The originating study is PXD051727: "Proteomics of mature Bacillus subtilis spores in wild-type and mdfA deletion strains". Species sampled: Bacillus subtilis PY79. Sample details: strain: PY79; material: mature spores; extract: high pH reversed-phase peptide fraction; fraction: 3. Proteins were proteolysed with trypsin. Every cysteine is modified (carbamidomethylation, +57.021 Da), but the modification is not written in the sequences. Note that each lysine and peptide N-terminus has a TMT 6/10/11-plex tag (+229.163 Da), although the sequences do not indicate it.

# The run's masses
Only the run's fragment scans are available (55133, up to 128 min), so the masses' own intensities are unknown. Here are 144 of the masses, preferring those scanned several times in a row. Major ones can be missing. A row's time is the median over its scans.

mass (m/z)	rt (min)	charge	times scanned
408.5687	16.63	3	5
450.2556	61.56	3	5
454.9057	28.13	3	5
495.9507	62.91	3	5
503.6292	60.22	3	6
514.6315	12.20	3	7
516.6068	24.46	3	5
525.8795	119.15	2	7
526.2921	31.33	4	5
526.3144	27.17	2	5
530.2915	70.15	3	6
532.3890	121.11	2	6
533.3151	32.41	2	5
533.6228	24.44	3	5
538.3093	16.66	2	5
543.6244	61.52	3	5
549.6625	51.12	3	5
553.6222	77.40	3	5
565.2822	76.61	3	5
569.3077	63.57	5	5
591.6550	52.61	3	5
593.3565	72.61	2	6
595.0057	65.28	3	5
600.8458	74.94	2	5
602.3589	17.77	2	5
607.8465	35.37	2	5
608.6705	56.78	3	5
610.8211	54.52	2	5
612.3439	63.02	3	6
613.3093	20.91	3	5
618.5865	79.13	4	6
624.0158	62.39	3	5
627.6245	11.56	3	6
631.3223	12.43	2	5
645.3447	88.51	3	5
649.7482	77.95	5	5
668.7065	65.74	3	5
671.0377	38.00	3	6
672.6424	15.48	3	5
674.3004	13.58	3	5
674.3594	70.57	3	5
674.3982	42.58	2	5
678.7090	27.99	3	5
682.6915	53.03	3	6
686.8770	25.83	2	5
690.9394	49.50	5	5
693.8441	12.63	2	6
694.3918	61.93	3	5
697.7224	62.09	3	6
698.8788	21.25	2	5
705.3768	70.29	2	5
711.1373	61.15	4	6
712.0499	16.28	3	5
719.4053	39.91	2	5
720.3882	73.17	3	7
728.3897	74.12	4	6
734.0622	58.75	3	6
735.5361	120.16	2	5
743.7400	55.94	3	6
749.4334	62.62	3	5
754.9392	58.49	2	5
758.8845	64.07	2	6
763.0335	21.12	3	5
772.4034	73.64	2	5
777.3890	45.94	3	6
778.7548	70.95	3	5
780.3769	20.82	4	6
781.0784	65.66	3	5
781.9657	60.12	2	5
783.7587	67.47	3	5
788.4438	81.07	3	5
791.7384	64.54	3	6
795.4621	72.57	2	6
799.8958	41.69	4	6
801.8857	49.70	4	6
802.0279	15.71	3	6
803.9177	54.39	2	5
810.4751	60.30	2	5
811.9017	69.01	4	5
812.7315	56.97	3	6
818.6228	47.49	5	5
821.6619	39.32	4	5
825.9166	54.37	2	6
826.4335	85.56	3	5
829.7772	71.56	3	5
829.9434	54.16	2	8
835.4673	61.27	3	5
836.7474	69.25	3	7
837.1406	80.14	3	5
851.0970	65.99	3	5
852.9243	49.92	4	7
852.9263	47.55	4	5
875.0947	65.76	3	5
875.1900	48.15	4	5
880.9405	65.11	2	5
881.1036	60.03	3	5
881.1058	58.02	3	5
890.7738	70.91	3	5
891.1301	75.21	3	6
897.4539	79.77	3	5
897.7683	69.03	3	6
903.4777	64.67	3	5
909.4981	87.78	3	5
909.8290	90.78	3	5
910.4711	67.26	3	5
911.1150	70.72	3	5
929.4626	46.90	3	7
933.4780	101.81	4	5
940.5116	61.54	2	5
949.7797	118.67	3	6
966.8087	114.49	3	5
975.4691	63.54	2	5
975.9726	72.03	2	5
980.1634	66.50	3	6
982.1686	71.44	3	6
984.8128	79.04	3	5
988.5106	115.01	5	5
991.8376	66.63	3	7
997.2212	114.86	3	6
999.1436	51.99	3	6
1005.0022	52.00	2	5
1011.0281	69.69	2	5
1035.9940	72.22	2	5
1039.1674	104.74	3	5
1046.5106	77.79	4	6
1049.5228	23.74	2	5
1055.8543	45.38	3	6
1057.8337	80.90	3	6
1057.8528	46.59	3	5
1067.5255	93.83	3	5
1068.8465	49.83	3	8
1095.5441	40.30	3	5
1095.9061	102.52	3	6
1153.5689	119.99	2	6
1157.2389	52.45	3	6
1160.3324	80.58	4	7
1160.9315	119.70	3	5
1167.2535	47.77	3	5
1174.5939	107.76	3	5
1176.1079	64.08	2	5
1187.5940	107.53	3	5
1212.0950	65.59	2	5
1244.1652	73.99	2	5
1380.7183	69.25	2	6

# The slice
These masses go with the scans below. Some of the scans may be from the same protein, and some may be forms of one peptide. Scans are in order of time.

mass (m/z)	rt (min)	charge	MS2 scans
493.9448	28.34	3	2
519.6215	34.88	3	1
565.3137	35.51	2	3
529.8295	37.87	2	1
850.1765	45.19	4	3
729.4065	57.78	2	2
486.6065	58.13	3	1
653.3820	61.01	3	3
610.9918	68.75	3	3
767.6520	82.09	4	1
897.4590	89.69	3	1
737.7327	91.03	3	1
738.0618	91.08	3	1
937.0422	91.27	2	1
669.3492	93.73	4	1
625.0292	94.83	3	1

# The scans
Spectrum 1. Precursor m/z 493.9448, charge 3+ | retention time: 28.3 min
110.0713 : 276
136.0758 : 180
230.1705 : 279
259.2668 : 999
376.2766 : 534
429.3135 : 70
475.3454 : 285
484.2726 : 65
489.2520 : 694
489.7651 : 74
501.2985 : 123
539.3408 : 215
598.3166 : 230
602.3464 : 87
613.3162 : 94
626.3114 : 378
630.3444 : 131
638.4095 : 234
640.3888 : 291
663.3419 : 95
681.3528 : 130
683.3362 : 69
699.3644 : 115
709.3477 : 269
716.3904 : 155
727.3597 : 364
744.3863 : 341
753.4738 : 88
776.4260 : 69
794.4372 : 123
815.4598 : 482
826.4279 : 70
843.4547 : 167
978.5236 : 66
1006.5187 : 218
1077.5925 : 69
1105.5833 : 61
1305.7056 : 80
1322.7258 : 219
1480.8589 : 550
Likeliest peptide: SGDHTLTYK (prob. 0.99)
Assigned peaks: 110.0713 (immonium H), 136.0758 (immonium Y), 230.1705 (tag ion), 376.2766 (y1), 489.2520 (b3), 539.3408 (y2), 598.3166 (a4), 626.3114 (b4), 640.3888 (y3), 699.3644 (a5), 709.3477 (b5-H2O), 727.3597 (b5), 753.4738 (y4)

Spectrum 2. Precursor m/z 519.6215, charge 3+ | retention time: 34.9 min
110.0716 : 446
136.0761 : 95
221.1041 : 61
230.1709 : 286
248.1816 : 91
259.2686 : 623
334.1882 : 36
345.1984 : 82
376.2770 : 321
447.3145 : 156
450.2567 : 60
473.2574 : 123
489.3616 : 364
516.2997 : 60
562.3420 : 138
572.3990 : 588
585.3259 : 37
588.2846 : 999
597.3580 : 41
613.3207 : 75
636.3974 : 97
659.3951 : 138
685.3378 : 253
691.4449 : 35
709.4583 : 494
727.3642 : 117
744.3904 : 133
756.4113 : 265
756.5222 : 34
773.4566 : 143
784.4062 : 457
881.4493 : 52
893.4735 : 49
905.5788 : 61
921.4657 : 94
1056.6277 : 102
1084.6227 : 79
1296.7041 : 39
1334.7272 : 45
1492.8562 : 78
Likeliest peptide: DQDPVHM[+15.9949]LK (prob. 0.99)
Assigned peaks: 110.0716 (immonium H), 230.1709 (tag ion), 334.1882 (int. PVH), 345.1984 (b1), 376.2770 (y1), 473.2574 (b2), 489.3616 (y2), 572.3990 (y3-CH4SO), 588.2846 (b3), 636.3974 (y3), 685.3378 (b4), 709.4583 (y4-CH4SO), 756.4113 (a5), 773.4566 (y4), 784.4062 (b5), 893.4735 (a6), 905.5788 (y6-CH4SO), 921.4657 (b6)

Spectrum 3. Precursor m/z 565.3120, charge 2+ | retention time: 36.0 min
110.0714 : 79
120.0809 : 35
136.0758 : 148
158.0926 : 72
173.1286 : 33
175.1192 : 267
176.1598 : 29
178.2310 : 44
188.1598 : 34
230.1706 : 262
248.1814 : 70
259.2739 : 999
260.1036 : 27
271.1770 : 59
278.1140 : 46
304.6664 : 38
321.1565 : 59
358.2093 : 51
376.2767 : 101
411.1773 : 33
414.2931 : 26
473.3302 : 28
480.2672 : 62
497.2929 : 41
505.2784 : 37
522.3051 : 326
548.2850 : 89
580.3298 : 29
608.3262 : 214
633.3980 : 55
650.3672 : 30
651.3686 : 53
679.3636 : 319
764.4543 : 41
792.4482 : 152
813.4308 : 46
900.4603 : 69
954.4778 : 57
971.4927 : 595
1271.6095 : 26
Likeliest peptide: SYQALYR (prob. 0.99)
Assigned peaks: 136.0758 (immonium Y), 158.0926 (y1-NH3), 175.1192 (y1), 230.1706 (tag ion), 321.1565 (y2-NH3), 480.2672 (b2), 505.2784 (y4-NH3), 522.3051 (y4), 580.3298 (a3), 608.3262 (b3), 650.3672 (y5), 651.3686 (a4), 679.3636 (b4), 764.4543 (a5), 792.4482 (b5), 813.4308 (y6)

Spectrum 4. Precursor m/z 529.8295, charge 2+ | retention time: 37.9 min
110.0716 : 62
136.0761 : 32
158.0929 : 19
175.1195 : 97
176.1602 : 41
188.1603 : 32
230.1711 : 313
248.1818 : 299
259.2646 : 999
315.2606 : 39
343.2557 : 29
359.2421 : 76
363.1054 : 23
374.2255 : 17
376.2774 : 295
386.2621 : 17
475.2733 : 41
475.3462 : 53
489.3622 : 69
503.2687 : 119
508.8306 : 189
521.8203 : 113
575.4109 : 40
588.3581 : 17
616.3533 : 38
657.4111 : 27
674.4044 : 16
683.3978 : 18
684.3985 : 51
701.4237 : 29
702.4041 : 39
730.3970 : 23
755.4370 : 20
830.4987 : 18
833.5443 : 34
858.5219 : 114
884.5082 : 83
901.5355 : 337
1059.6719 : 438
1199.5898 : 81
Likeliest peptide: VGVSGAAIR (prob. 0.35)
Assigned peaks: 158.0929 (y1-NH3), 175.1195 (y1), 230.1711 (tag ion), 359.2421 (y3), 386.2621 (b2)

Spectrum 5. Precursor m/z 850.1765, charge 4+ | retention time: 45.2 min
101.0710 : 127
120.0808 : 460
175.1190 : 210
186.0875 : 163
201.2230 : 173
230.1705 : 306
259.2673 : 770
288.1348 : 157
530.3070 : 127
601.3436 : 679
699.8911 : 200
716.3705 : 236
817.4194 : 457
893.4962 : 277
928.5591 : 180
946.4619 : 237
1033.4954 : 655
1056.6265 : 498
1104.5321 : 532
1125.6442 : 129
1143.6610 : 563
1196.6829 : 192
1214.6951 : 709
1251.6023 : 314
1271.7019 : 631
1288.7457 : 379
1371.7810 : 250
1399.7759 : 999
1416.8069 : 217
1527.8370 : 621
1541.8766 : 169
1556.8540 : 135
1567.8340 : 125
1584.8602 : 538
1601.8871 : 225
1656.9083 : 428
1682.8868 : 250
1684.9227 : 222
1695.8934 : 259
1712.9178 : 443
Likeliest peptide: no peptide assigned

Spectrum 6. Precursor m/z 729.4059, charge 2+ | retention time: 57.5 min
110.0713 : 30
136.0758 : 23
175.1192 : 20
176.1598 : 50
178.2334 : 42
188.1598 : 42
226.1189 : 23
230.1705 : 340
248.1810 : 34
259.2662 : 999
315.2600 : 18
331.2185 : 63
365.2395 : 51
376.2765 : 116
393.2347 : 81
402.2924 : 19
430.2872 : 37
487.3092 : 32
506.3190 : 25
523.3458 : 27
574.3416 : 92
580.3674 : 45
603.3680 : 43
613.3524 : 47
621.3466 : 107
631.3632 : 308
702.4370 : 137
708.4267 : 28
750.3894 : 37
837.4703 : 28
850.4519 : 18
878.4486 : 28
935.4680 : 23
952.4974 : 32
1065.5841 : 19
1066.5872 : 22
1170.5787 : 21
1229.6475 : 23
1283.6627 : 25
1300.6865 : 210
Likeliest peptide: YLDEQGFK (prob. 0.99)
Assigned peaks: 136.0758 (immonium Y), 230.1705 (tag ion), 365.2395 (a1), 376.2765 (y1), 393.2347 (b1), 506.3190 (b2), 523.3458 (y2), 580.3674 (y3), 621.3466 (b3), 708.4267 (y4), 750.3894 (b4), 837.4703 (y5), 850.4519 (a5), 878.4486 (b5), 935.4680 (b6), 952.4974 (y6), 1065.5841 (y7), 1066.5872 (y7 13C)

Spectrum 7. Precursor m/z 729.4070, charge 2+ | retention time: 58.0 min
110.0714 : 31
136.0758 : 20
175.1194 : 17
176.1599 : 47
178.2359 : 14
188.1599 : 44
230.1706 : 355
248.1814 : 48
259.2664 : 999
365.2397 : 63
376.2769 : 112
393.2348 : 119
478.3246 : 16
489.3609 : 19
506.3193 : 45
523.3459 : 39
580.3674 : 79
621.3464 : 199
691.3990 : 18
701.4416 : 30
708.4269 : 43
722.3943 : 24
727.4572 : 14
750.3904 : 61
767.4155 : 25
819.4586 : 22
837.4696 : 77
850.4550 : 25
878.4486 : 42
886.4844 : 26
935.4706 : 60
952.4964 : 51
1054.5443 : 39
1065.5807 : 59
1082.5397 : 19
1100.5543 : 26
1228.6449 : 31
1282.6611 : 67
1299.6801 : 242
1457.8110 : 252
Same precursor as scan 6. Recurring here: scan 6's b6, y1, y2, y3, y4, y5, y6 and y7.
Likeliest peptide: YLDEQGFK (prob. 0.99)
Assigned peaks: 136.0758 (immonium Y), 230.1706 (tag ion), 365.2397 (a1), 376.2769 (y1), 393.2348 (b1), 478.3246 (a2), 506.3193 (b2), 523.3459 (y2), 580.3674 (y3), 621.3464 (b3), 691.3990 (y4-NH3), 708.4269 (y4), 722.3943 (a4), 750.3904 (b4), 819.4586 (y5-H2O), 837.4696 (y5), 850.4550 (a5), 878.4486 (b5), 935.4706 (b6), 952.4964 (y6), 1054.5443 (a7), 1065.5807 (y7), 1082.5397 (b7), 1457.8110 (precursor)

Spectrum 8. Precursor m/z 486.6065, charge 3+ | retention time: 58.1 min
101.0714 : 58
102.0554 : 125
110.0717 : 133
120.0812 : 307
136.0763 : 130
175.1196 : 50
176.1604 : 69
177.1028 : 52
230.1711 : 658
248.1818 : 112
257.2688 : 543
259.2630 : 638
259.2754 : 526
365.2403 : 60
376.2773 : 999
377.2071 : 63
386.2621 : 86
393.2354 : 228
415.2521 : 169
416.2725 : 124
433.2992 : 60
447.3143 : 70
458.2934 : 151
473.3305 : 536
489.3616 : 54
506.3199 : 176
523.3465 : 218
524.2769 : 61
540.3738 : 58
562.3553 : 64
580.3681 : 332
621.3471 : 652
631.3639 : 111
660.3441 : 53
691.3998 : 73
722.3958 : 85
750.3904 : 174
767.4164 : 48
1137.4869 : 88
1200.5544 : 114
Same neutral mass as scan 6, at another charge. Recurring here: that scan's b1, b2, b3, b4, y1, y2 and y3.
Likeliest peptide: YLDEQGFK (prob. 0.99)
Assigned peaks: 101.0714 (immonium Q), 102.0554 (immonium E), 120.0812 (immonium F), 136.0763 (immonium Y), 230.1711 (tag ion), 365.2403 (a1), 376.2773 (y1), 393.2354 (b1), 506.3199 (b2), 523.3465 (y2), 562.3553 (y3-H2O), 580.3681 (y3), 621.3471 (b3), 691.3998 (y4-NH3), 722.3958 (a4), 750.3904 (b4)

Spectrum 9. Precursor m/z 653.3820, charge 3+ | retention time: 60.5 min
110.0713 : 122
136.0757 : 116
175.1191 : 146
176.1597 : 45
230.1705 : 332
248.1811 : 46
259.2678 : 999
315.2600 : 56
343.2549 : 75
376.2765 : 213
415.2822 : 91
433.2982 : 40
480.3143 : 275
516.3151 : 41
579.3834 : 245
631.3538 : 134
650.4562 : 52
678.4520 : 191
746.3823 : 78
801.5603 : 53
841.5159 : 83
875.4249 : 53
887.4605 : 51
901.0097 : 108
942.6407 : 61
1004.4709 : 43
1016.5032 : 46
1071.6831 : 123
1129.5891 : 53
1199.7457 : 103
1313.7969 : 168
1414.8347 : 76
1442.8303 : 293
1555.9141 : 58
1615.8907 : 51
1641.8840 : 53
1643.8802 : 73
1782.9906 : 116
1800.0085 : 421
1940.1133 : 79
Likeliest peptide: LKELEQNEIVER (prob. 0.99)
Assigned peaks: 175.1191 (y1), 230.1705 (tag ion), 315.2600 (a1), 343.2549 (b1), 415.2822 (b3^2), 516.3151 (y4), 801.5603 (a3), 887.4605 (y7), 942.6407 (b4), 1016.5032 (y8), 1071.6831 (b5), 1129.5891 (y9), 1199.7457 (b6), 1313.7969 (b7), 1414.8347 (a8), 1442.8303 (b8), 1555.9141 (b9), 1615.8907 (y11)

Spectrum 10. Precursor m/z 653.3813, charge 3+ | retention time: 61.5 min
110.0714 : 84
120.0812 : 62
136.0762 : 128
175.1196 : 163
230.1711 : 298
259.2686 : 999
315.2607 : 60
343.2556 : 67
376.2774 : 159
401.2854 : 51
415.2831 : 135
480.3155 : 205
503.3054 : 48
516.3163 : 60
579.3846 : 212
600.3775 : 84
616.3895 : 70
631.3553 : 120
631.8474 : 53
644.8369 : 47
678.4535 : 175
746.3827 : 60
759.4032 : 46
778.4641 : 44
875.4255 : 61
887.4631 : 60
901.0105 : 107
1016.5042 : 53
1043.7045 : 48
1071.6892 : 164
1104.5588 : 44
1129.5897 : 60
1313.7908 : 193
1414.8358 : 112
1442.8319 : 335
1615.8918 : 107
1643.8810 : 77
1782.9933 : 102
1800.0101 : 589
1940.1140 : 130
The same precursor as scan 9. Shared peaks include that scan's b7, b8, y1, y4, y7, y8, y9 and y11.
Likeliest peptide: LKELEQNEIVER (prob. 0.99)
Assigned peaks: 175.1196 (y1), 230.1711 (tag ion), 315.2607 (a1), 343.2556 (b1), 415.2831 (b3^2), 516.3163 (y4), 600.3775 (b6^2), 759.4032 (y6), 778.4641 (b9^2), 887.4631 (y7), 1016.5042 (y8), 1071.6892 (b5), 1129.5897 (y9), 1313.7908 (b7), 1414.8358 (a8), 1442.8319 (b8), 1615.8918 (y11)

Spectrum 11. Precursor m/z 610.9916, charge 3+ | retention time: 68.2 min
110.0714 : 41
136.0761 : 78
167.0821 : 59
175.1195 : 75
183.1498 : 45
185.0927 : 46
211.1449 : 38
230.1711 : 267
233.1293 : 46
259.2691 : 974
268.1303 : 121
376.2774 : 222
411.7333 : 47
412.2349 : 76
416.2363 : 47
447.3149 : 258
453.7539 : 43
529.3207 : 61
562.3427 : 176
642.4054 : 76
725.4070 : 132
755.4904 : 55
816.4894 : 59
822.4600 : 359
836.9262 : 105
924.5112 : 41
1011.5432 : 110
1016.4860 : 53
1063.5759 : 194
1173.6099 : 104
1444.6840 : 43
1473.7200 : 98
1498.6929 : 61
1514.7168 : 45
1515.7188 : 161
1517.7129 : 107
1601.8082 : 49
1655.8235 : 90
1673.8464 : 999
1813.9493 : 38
Likeliest peptide: no confident match

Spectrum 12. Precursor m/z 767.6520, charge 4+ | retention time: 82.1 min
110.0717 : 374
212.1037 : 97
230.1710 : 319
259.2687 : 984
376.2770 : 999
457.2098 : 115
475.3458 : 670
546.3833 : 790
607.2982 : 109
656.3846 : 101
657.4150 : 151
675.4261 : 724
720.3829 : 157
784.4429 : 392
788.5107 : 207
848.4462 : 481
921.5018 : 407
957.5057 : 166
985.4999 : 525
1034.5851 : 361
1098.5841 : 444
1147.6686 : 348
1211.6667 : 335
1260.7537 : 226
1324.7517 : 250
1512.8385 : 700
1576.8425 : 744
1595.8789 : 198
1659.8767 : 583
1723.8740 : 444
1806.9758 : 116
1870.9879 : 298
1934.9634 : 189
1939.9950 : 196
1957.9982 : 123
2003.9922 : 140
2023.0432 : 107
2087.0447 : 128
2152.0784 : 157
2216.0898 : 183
Likeliest peptide: M[+15.9949]ETLQHLILHDM[+15.9949]PNSEEIEAVK (prob. 0.99)
Assigned peaks: 110.0717 (immonium H), 212.1037 (int. PN), 230.1710 (tag ion), 376.2770 (y1), 475.3458 (y2), 546.3833 (y3), 607.2982 (b3), 656.3846 (b4-CH4SO), 657.4150 (y4-H2O), 675.4261 (y4), 720.3829 (b4), 784.4429 (b5-CH4SO), 788.5107 (y5), 848.4462 (b5), 921.5018 (b6-CH4SO), 957.5057 (a6), 985.4999 (b6), 1034.5851 (b7-CH4SO), 1098.5841 (b7), 1147.6686 (b8-CH4SO), 1211.6667 (b8), 1260.7537 (b9-CH4SO), 1324.7517 (b9), 1512.8385 (b11-CH4SO), 1576.8425 (b11), 1659.8767 (b12-CH4SO), 1723.8740 (b12), 1934.9634 (b14), 1957.9982 (b15-CH4SO), 2003.9922 (b15-H2O), 2087.0447 (b16-CH4SO), 2216.0898 (b17-CH4SO)

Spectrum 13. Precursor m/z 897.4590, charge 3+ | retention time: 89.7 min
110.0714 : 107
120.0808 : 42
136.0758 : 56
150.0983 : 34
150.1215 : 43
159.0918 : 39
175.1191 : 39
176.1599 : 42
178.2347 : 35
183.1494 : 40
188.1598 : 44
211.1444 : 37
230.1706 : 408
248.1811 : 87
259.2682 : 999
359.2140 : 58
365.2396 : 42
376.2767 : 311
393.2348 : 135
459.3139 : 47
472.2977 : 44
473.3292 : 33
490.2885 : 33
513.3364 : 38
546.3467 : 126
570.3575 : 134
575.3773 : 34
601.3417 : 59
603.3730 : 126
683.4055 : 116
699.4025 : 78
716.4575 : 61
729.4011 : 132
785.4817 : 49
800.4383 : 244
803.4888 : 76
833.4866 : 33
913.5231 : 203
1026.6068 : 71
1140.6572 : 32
Likeliest peptide: EIEQALLNEEIDM[+15.9949]AVHSM[+15.9949]K (prob. 0.90)
Assigned peaks: 110.0714 (immonium H), 230.1706 (tag ion), 359.2140 (b1), 376.2767 (y1), 459.3139 (y2-CH4SO), 472.2977 (b2), 546.3467 (y3-CH4SO), 601.3417 (b3), 683.4055 (y4-CH4SO), 729.4011 (b4), 800.4383 (b5), 913.5231 (b6), 1026.6068 (b7), 1140.6572 (b8)
Probable co-eluting peptide: YPIISIEDGLDENDWEGHK/3 at m/z 896.79, with 490.2885 (b2), 513.3364 (y2), 570.3575 (y3), 603.3730 (b3), 699.4025 (y4), 716.4575 (b4), 803.4888 (b5)

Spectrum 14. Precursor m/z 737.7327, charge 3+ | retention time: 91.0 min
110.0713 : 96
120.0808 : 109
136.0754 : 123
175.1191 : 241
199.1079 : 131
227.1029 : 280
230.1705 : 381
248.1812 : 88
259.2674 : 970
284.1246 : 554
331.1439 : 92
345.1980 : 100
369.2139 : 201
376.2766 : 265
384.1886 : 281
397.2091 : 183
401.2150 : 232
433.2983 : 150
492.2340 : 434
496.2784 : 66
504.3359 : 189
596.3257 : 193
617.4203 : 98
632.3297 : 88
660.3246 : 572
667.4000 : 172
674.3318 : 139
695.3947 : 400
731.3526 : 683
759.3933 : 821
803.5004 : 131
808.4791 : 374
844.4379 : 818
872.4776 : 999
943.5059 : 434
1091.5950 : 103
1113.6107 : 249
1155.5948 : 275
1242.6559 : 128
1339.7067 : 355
Likeliest peptide: DM[+15.9949]PAVLPEGLVIGCIPER (prob. 0.90)
Assigned peaks: 175.1191 (y1), 199.1079 (int. PE-CO), 227.1029 (int. PE), 230.1705 (tag ion), 284.1246 (int. PEG), 331.1439 (int. IGC), 345.1980 (b1), 384.1886 (y3-NH3), 397.2091 (int. LPEG), 401.2150 (y3), 492.2340 (b2), 496.2784 (int. PEGLV), 596.3257 (b4-CH4SO), 632.3297 (a4), 660.3246 (b4), 674.3318 (y5), 695.3947 (b5-CH4SO), 731.3526 (y6), 759.3933 (b5), 808.4791 (b6-CH4SO), 844.4379 (y7), 872.4776 (b6), 943.5059 (y8), 1091.5950 (b9-CH4SO), 1113.6107 (y10), 1155.5948 (b9), 1242.6559 (y11), 1339.7067 (y12)

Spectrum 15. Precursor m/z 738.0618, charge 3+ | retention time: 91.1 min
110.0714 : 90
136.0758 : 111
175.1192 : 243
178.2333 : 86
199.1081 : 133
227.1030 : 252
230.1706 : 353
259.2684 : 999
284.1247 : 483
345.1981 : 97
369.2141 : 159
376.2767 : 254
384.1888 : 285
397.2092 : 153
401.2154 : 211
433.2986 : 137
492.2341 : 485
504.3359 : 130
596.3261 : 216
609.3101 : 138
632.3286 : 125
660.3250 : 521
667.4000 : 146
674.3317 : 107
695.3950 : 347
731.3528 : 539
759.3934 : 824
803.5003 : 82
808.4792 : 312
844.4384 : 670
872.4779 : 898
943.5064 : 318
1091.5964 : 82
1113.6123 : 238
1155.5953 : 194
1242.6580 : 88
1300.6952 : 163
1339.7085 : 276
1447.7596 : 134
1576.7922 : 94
Likeliest peptide: DM[+15.9949]PAVLPEGLVIGCIPER via the M+1 peak (prob. 0.99)
Assigned peaks: 175.1192 (y1), 199.1081 (int. PE-CO), 227.1030 (int. PE), 230.1706 (tag ion), 284.1247 (int. PEG), 345.1981 (b1), 384.1888 (y3-NH3), 397.2092 (int. LPEG), 401.2154 (y3), 492.2341 (b2), 596.3261 (b4-CH4SO), 632.3286 (a4), 660.3250 (b4), 674.3317 (y5), 695.3950 (b5-CH4SO), 731.3528 (y6), 759.3934 (b5), 808.4792 (b6-CH4SO), 844.4384 (y7), 872.4779 (b6), 943.5064 (y8), 1091.5964 (b9-CH4SO), 1113.6123 (y10), 1155.5953 (b9), 1242.6580 (y11), 1339.7085 (y12)

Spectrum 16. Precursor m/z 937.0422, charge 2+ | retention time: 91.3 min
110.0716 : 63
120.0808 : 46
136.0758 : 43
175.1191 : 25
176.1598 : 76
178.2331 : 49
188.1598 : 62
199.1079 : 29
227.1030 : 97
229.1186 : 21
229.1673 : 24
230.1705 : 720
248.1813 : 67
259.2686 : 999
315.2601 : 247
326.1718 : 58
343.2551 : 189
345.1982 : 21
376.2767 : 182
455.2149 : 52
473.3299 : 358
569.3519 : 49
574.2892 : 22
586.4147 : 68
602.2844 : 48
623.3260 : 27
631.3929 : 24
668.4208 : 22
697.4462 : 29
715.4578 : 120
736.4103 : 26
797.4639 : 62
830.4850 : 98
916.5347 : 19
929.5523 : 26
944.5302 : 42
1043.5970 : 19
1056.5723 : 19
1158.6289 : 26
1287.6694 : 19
Likeliest peptide: IPEVEFVN[+0.9840]ELPK (prob. 0.99)
Assigned peaks: 120.0808 (immonium F), 230.1705 (tag ion), 315.2601 (a1), 326.1718 (int. PEV), 343.2551 (b1), 376.2767 (y1), 455.2149 (int. PEVE), 473.3299 (y2), 569.3519 (b3), 586.4147 (y3), 602.2844 (int. PEVEF), 668.4208 (b4), 697.4462 (y4-H2O), 715.4578 (y4), 797.4639 (b5), 830.4850 (y5), 916.5347 (a6), 929.5523 (y6), 944.5302 (b6), 1043.5970 (b7), 1158.6289 (b8), 1287.6694 (b9)

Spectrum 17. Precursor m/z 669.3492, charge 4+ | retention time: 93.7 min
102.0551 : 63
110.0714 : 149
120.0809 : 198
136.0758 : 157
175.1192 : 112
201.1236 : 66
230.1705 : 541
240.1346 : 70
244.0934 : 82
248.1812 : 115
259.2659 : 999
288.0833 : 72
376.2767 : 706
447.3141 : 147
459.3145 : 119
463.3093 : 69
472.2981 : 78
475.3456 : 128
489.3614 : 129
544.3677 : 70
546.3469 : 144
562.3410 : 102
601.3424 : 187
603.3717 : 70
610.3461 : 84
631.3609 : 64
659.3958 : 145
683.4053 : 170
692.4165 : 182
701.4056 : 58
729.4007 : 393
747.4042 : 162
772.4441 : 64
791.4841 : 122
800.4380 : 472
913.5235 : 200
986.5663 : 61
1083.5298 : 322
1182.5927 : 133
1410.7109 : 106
Against scan 13, this peptide measures about 15.99 Da lighter. Recurring here: scan 13's b2, b3, b4, b5, b6 and y1.
Likeliest peptide: EIEQALLNEEIDMAVHSM[+15.9949]K (prob. 0.90)
Assigned peaks: 102.0551 (immonium E), 110.0714 (immonium H), 230.1705 (tag ion), 376.2767 (y1), 459.3145 (y2-CH4SO), 472.2981 (b2), 546.3469 (y3-CH4SO), 601.3424 (b3), 610.3461 (y3), 683.4053 (y4-CH4SO), 701.4056 (a4), 729.4007 (b4), 747.4042 (y4), 772.4441 (a5), 800.4380 (b5), 913.5235 (b6)

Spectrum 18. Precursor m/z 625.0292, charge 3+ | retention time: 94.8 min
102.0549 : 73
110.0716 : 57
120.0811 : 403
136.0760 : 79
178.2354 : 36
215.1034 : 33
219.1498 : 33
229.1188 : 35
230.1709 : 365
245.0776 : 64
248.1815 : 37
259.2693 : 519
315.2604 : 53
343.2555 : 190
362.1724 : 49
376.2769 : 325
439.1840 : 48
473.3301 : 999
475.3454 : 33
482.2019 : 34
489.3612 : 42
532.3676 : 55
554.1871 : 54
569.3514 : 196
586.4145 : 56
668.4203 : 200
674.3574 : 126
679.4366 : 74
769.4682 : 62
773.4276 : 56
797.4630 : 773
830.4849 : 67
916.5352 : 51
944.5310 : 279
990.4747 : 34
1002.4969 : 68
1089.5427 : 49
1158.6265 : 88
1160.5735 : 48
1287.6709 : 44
Same neutral mass as scan 16, in a different charge state, but 4 min later. Shared peaks include that scan's b5, b6, b8, b9, y1, y2, y3 and y5.
Likeliest peptide: IPEVEFVN[+0.9840]ELPK (prob. 0.99)
Assigned peaks: 102.0549 (immonium E), 120.0811 (immonium F), 215.1034 (int. VN[+0.9840]), 229.1188 (int. EV), 230.1709 (tag ion), 245.0776 (int. N[+0.9840]E), 315.2604 (a1), 343.2555 (b1), 362.1724 (int. FVN[+0.9840]), 376.2769 (y1), 473.3301 (y2), 569.3514 (b3), 586.4145 (y3), 668.4203 (b4), 769.4682 (a5), 797.4630 (b5), 830.4849 (y5), 916.5352 (a6), 944.5310 (b6), 1158.6265 (b8), 1287.6709 (b9)

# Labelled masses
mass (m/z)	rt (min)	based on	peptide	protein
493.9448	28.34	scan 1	SGDHTLTYK	ydaB
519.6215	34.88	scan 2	DQDPVHM[+15.9949]LK	ydaB
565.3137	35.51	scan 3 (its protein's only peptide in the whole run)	SYQALYR	dnaX (rests on one peptide)
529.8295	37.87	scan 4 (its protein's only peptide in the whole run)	VGVSGAAIR (only a guess)	bdsB, if the peptide is right (rests on one peptide)
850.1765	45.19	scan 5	no label	-
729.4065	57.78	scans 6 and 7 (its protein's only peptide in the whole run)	YLDEQGFK	ytwF (rests on one peptide)
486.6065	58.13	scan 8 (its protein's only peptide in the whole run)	YLDEQGFK	ytwF (rests on one peptide)
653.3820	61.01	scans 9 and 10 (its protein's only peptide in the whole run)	LKELEQNEIVER	yodB (rests on one peptide)
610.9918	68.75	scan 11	no label	-
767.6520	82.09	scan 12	M[+15.9949]ETLQHLILHDM[+15.9949]PNSEEIEAVK	ydaB
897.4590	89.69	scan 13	EIEQALLNEEIDM[+15.9949]AVHSM[+15.9949]K	hemC
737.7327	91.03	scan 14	DM[+15.9949]PAVLPEGLVIGCIPER	hemC
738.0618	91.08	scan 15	DM[+15.9949]PAVLPEGLVIGCIPER via the M+1 peak	hemC
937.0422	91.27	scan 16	IPEVEFVN[+0.9840]ELPK	ydaB
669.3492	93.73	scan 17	EIEQALLNEEIDMAVHSM[+15.9949]K	hemC
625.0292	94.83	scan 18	IPEVEFVN[+0.9840]ELPK	ydaB

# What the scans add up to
- Scans 1, 2, 12, 16 and 18: 4 peptides of Putative acyl--CoA ligase YdaB (ydaB, P96575). These scans cover residues 1-31, 232-240 and 474-485 of its 503 residues.
- Scans 13, 14, 15 and 17: 2 peptides of Porphobilinogen deaminase (hemC, P16616). These scans cover residues 64-100 of its 314 residues.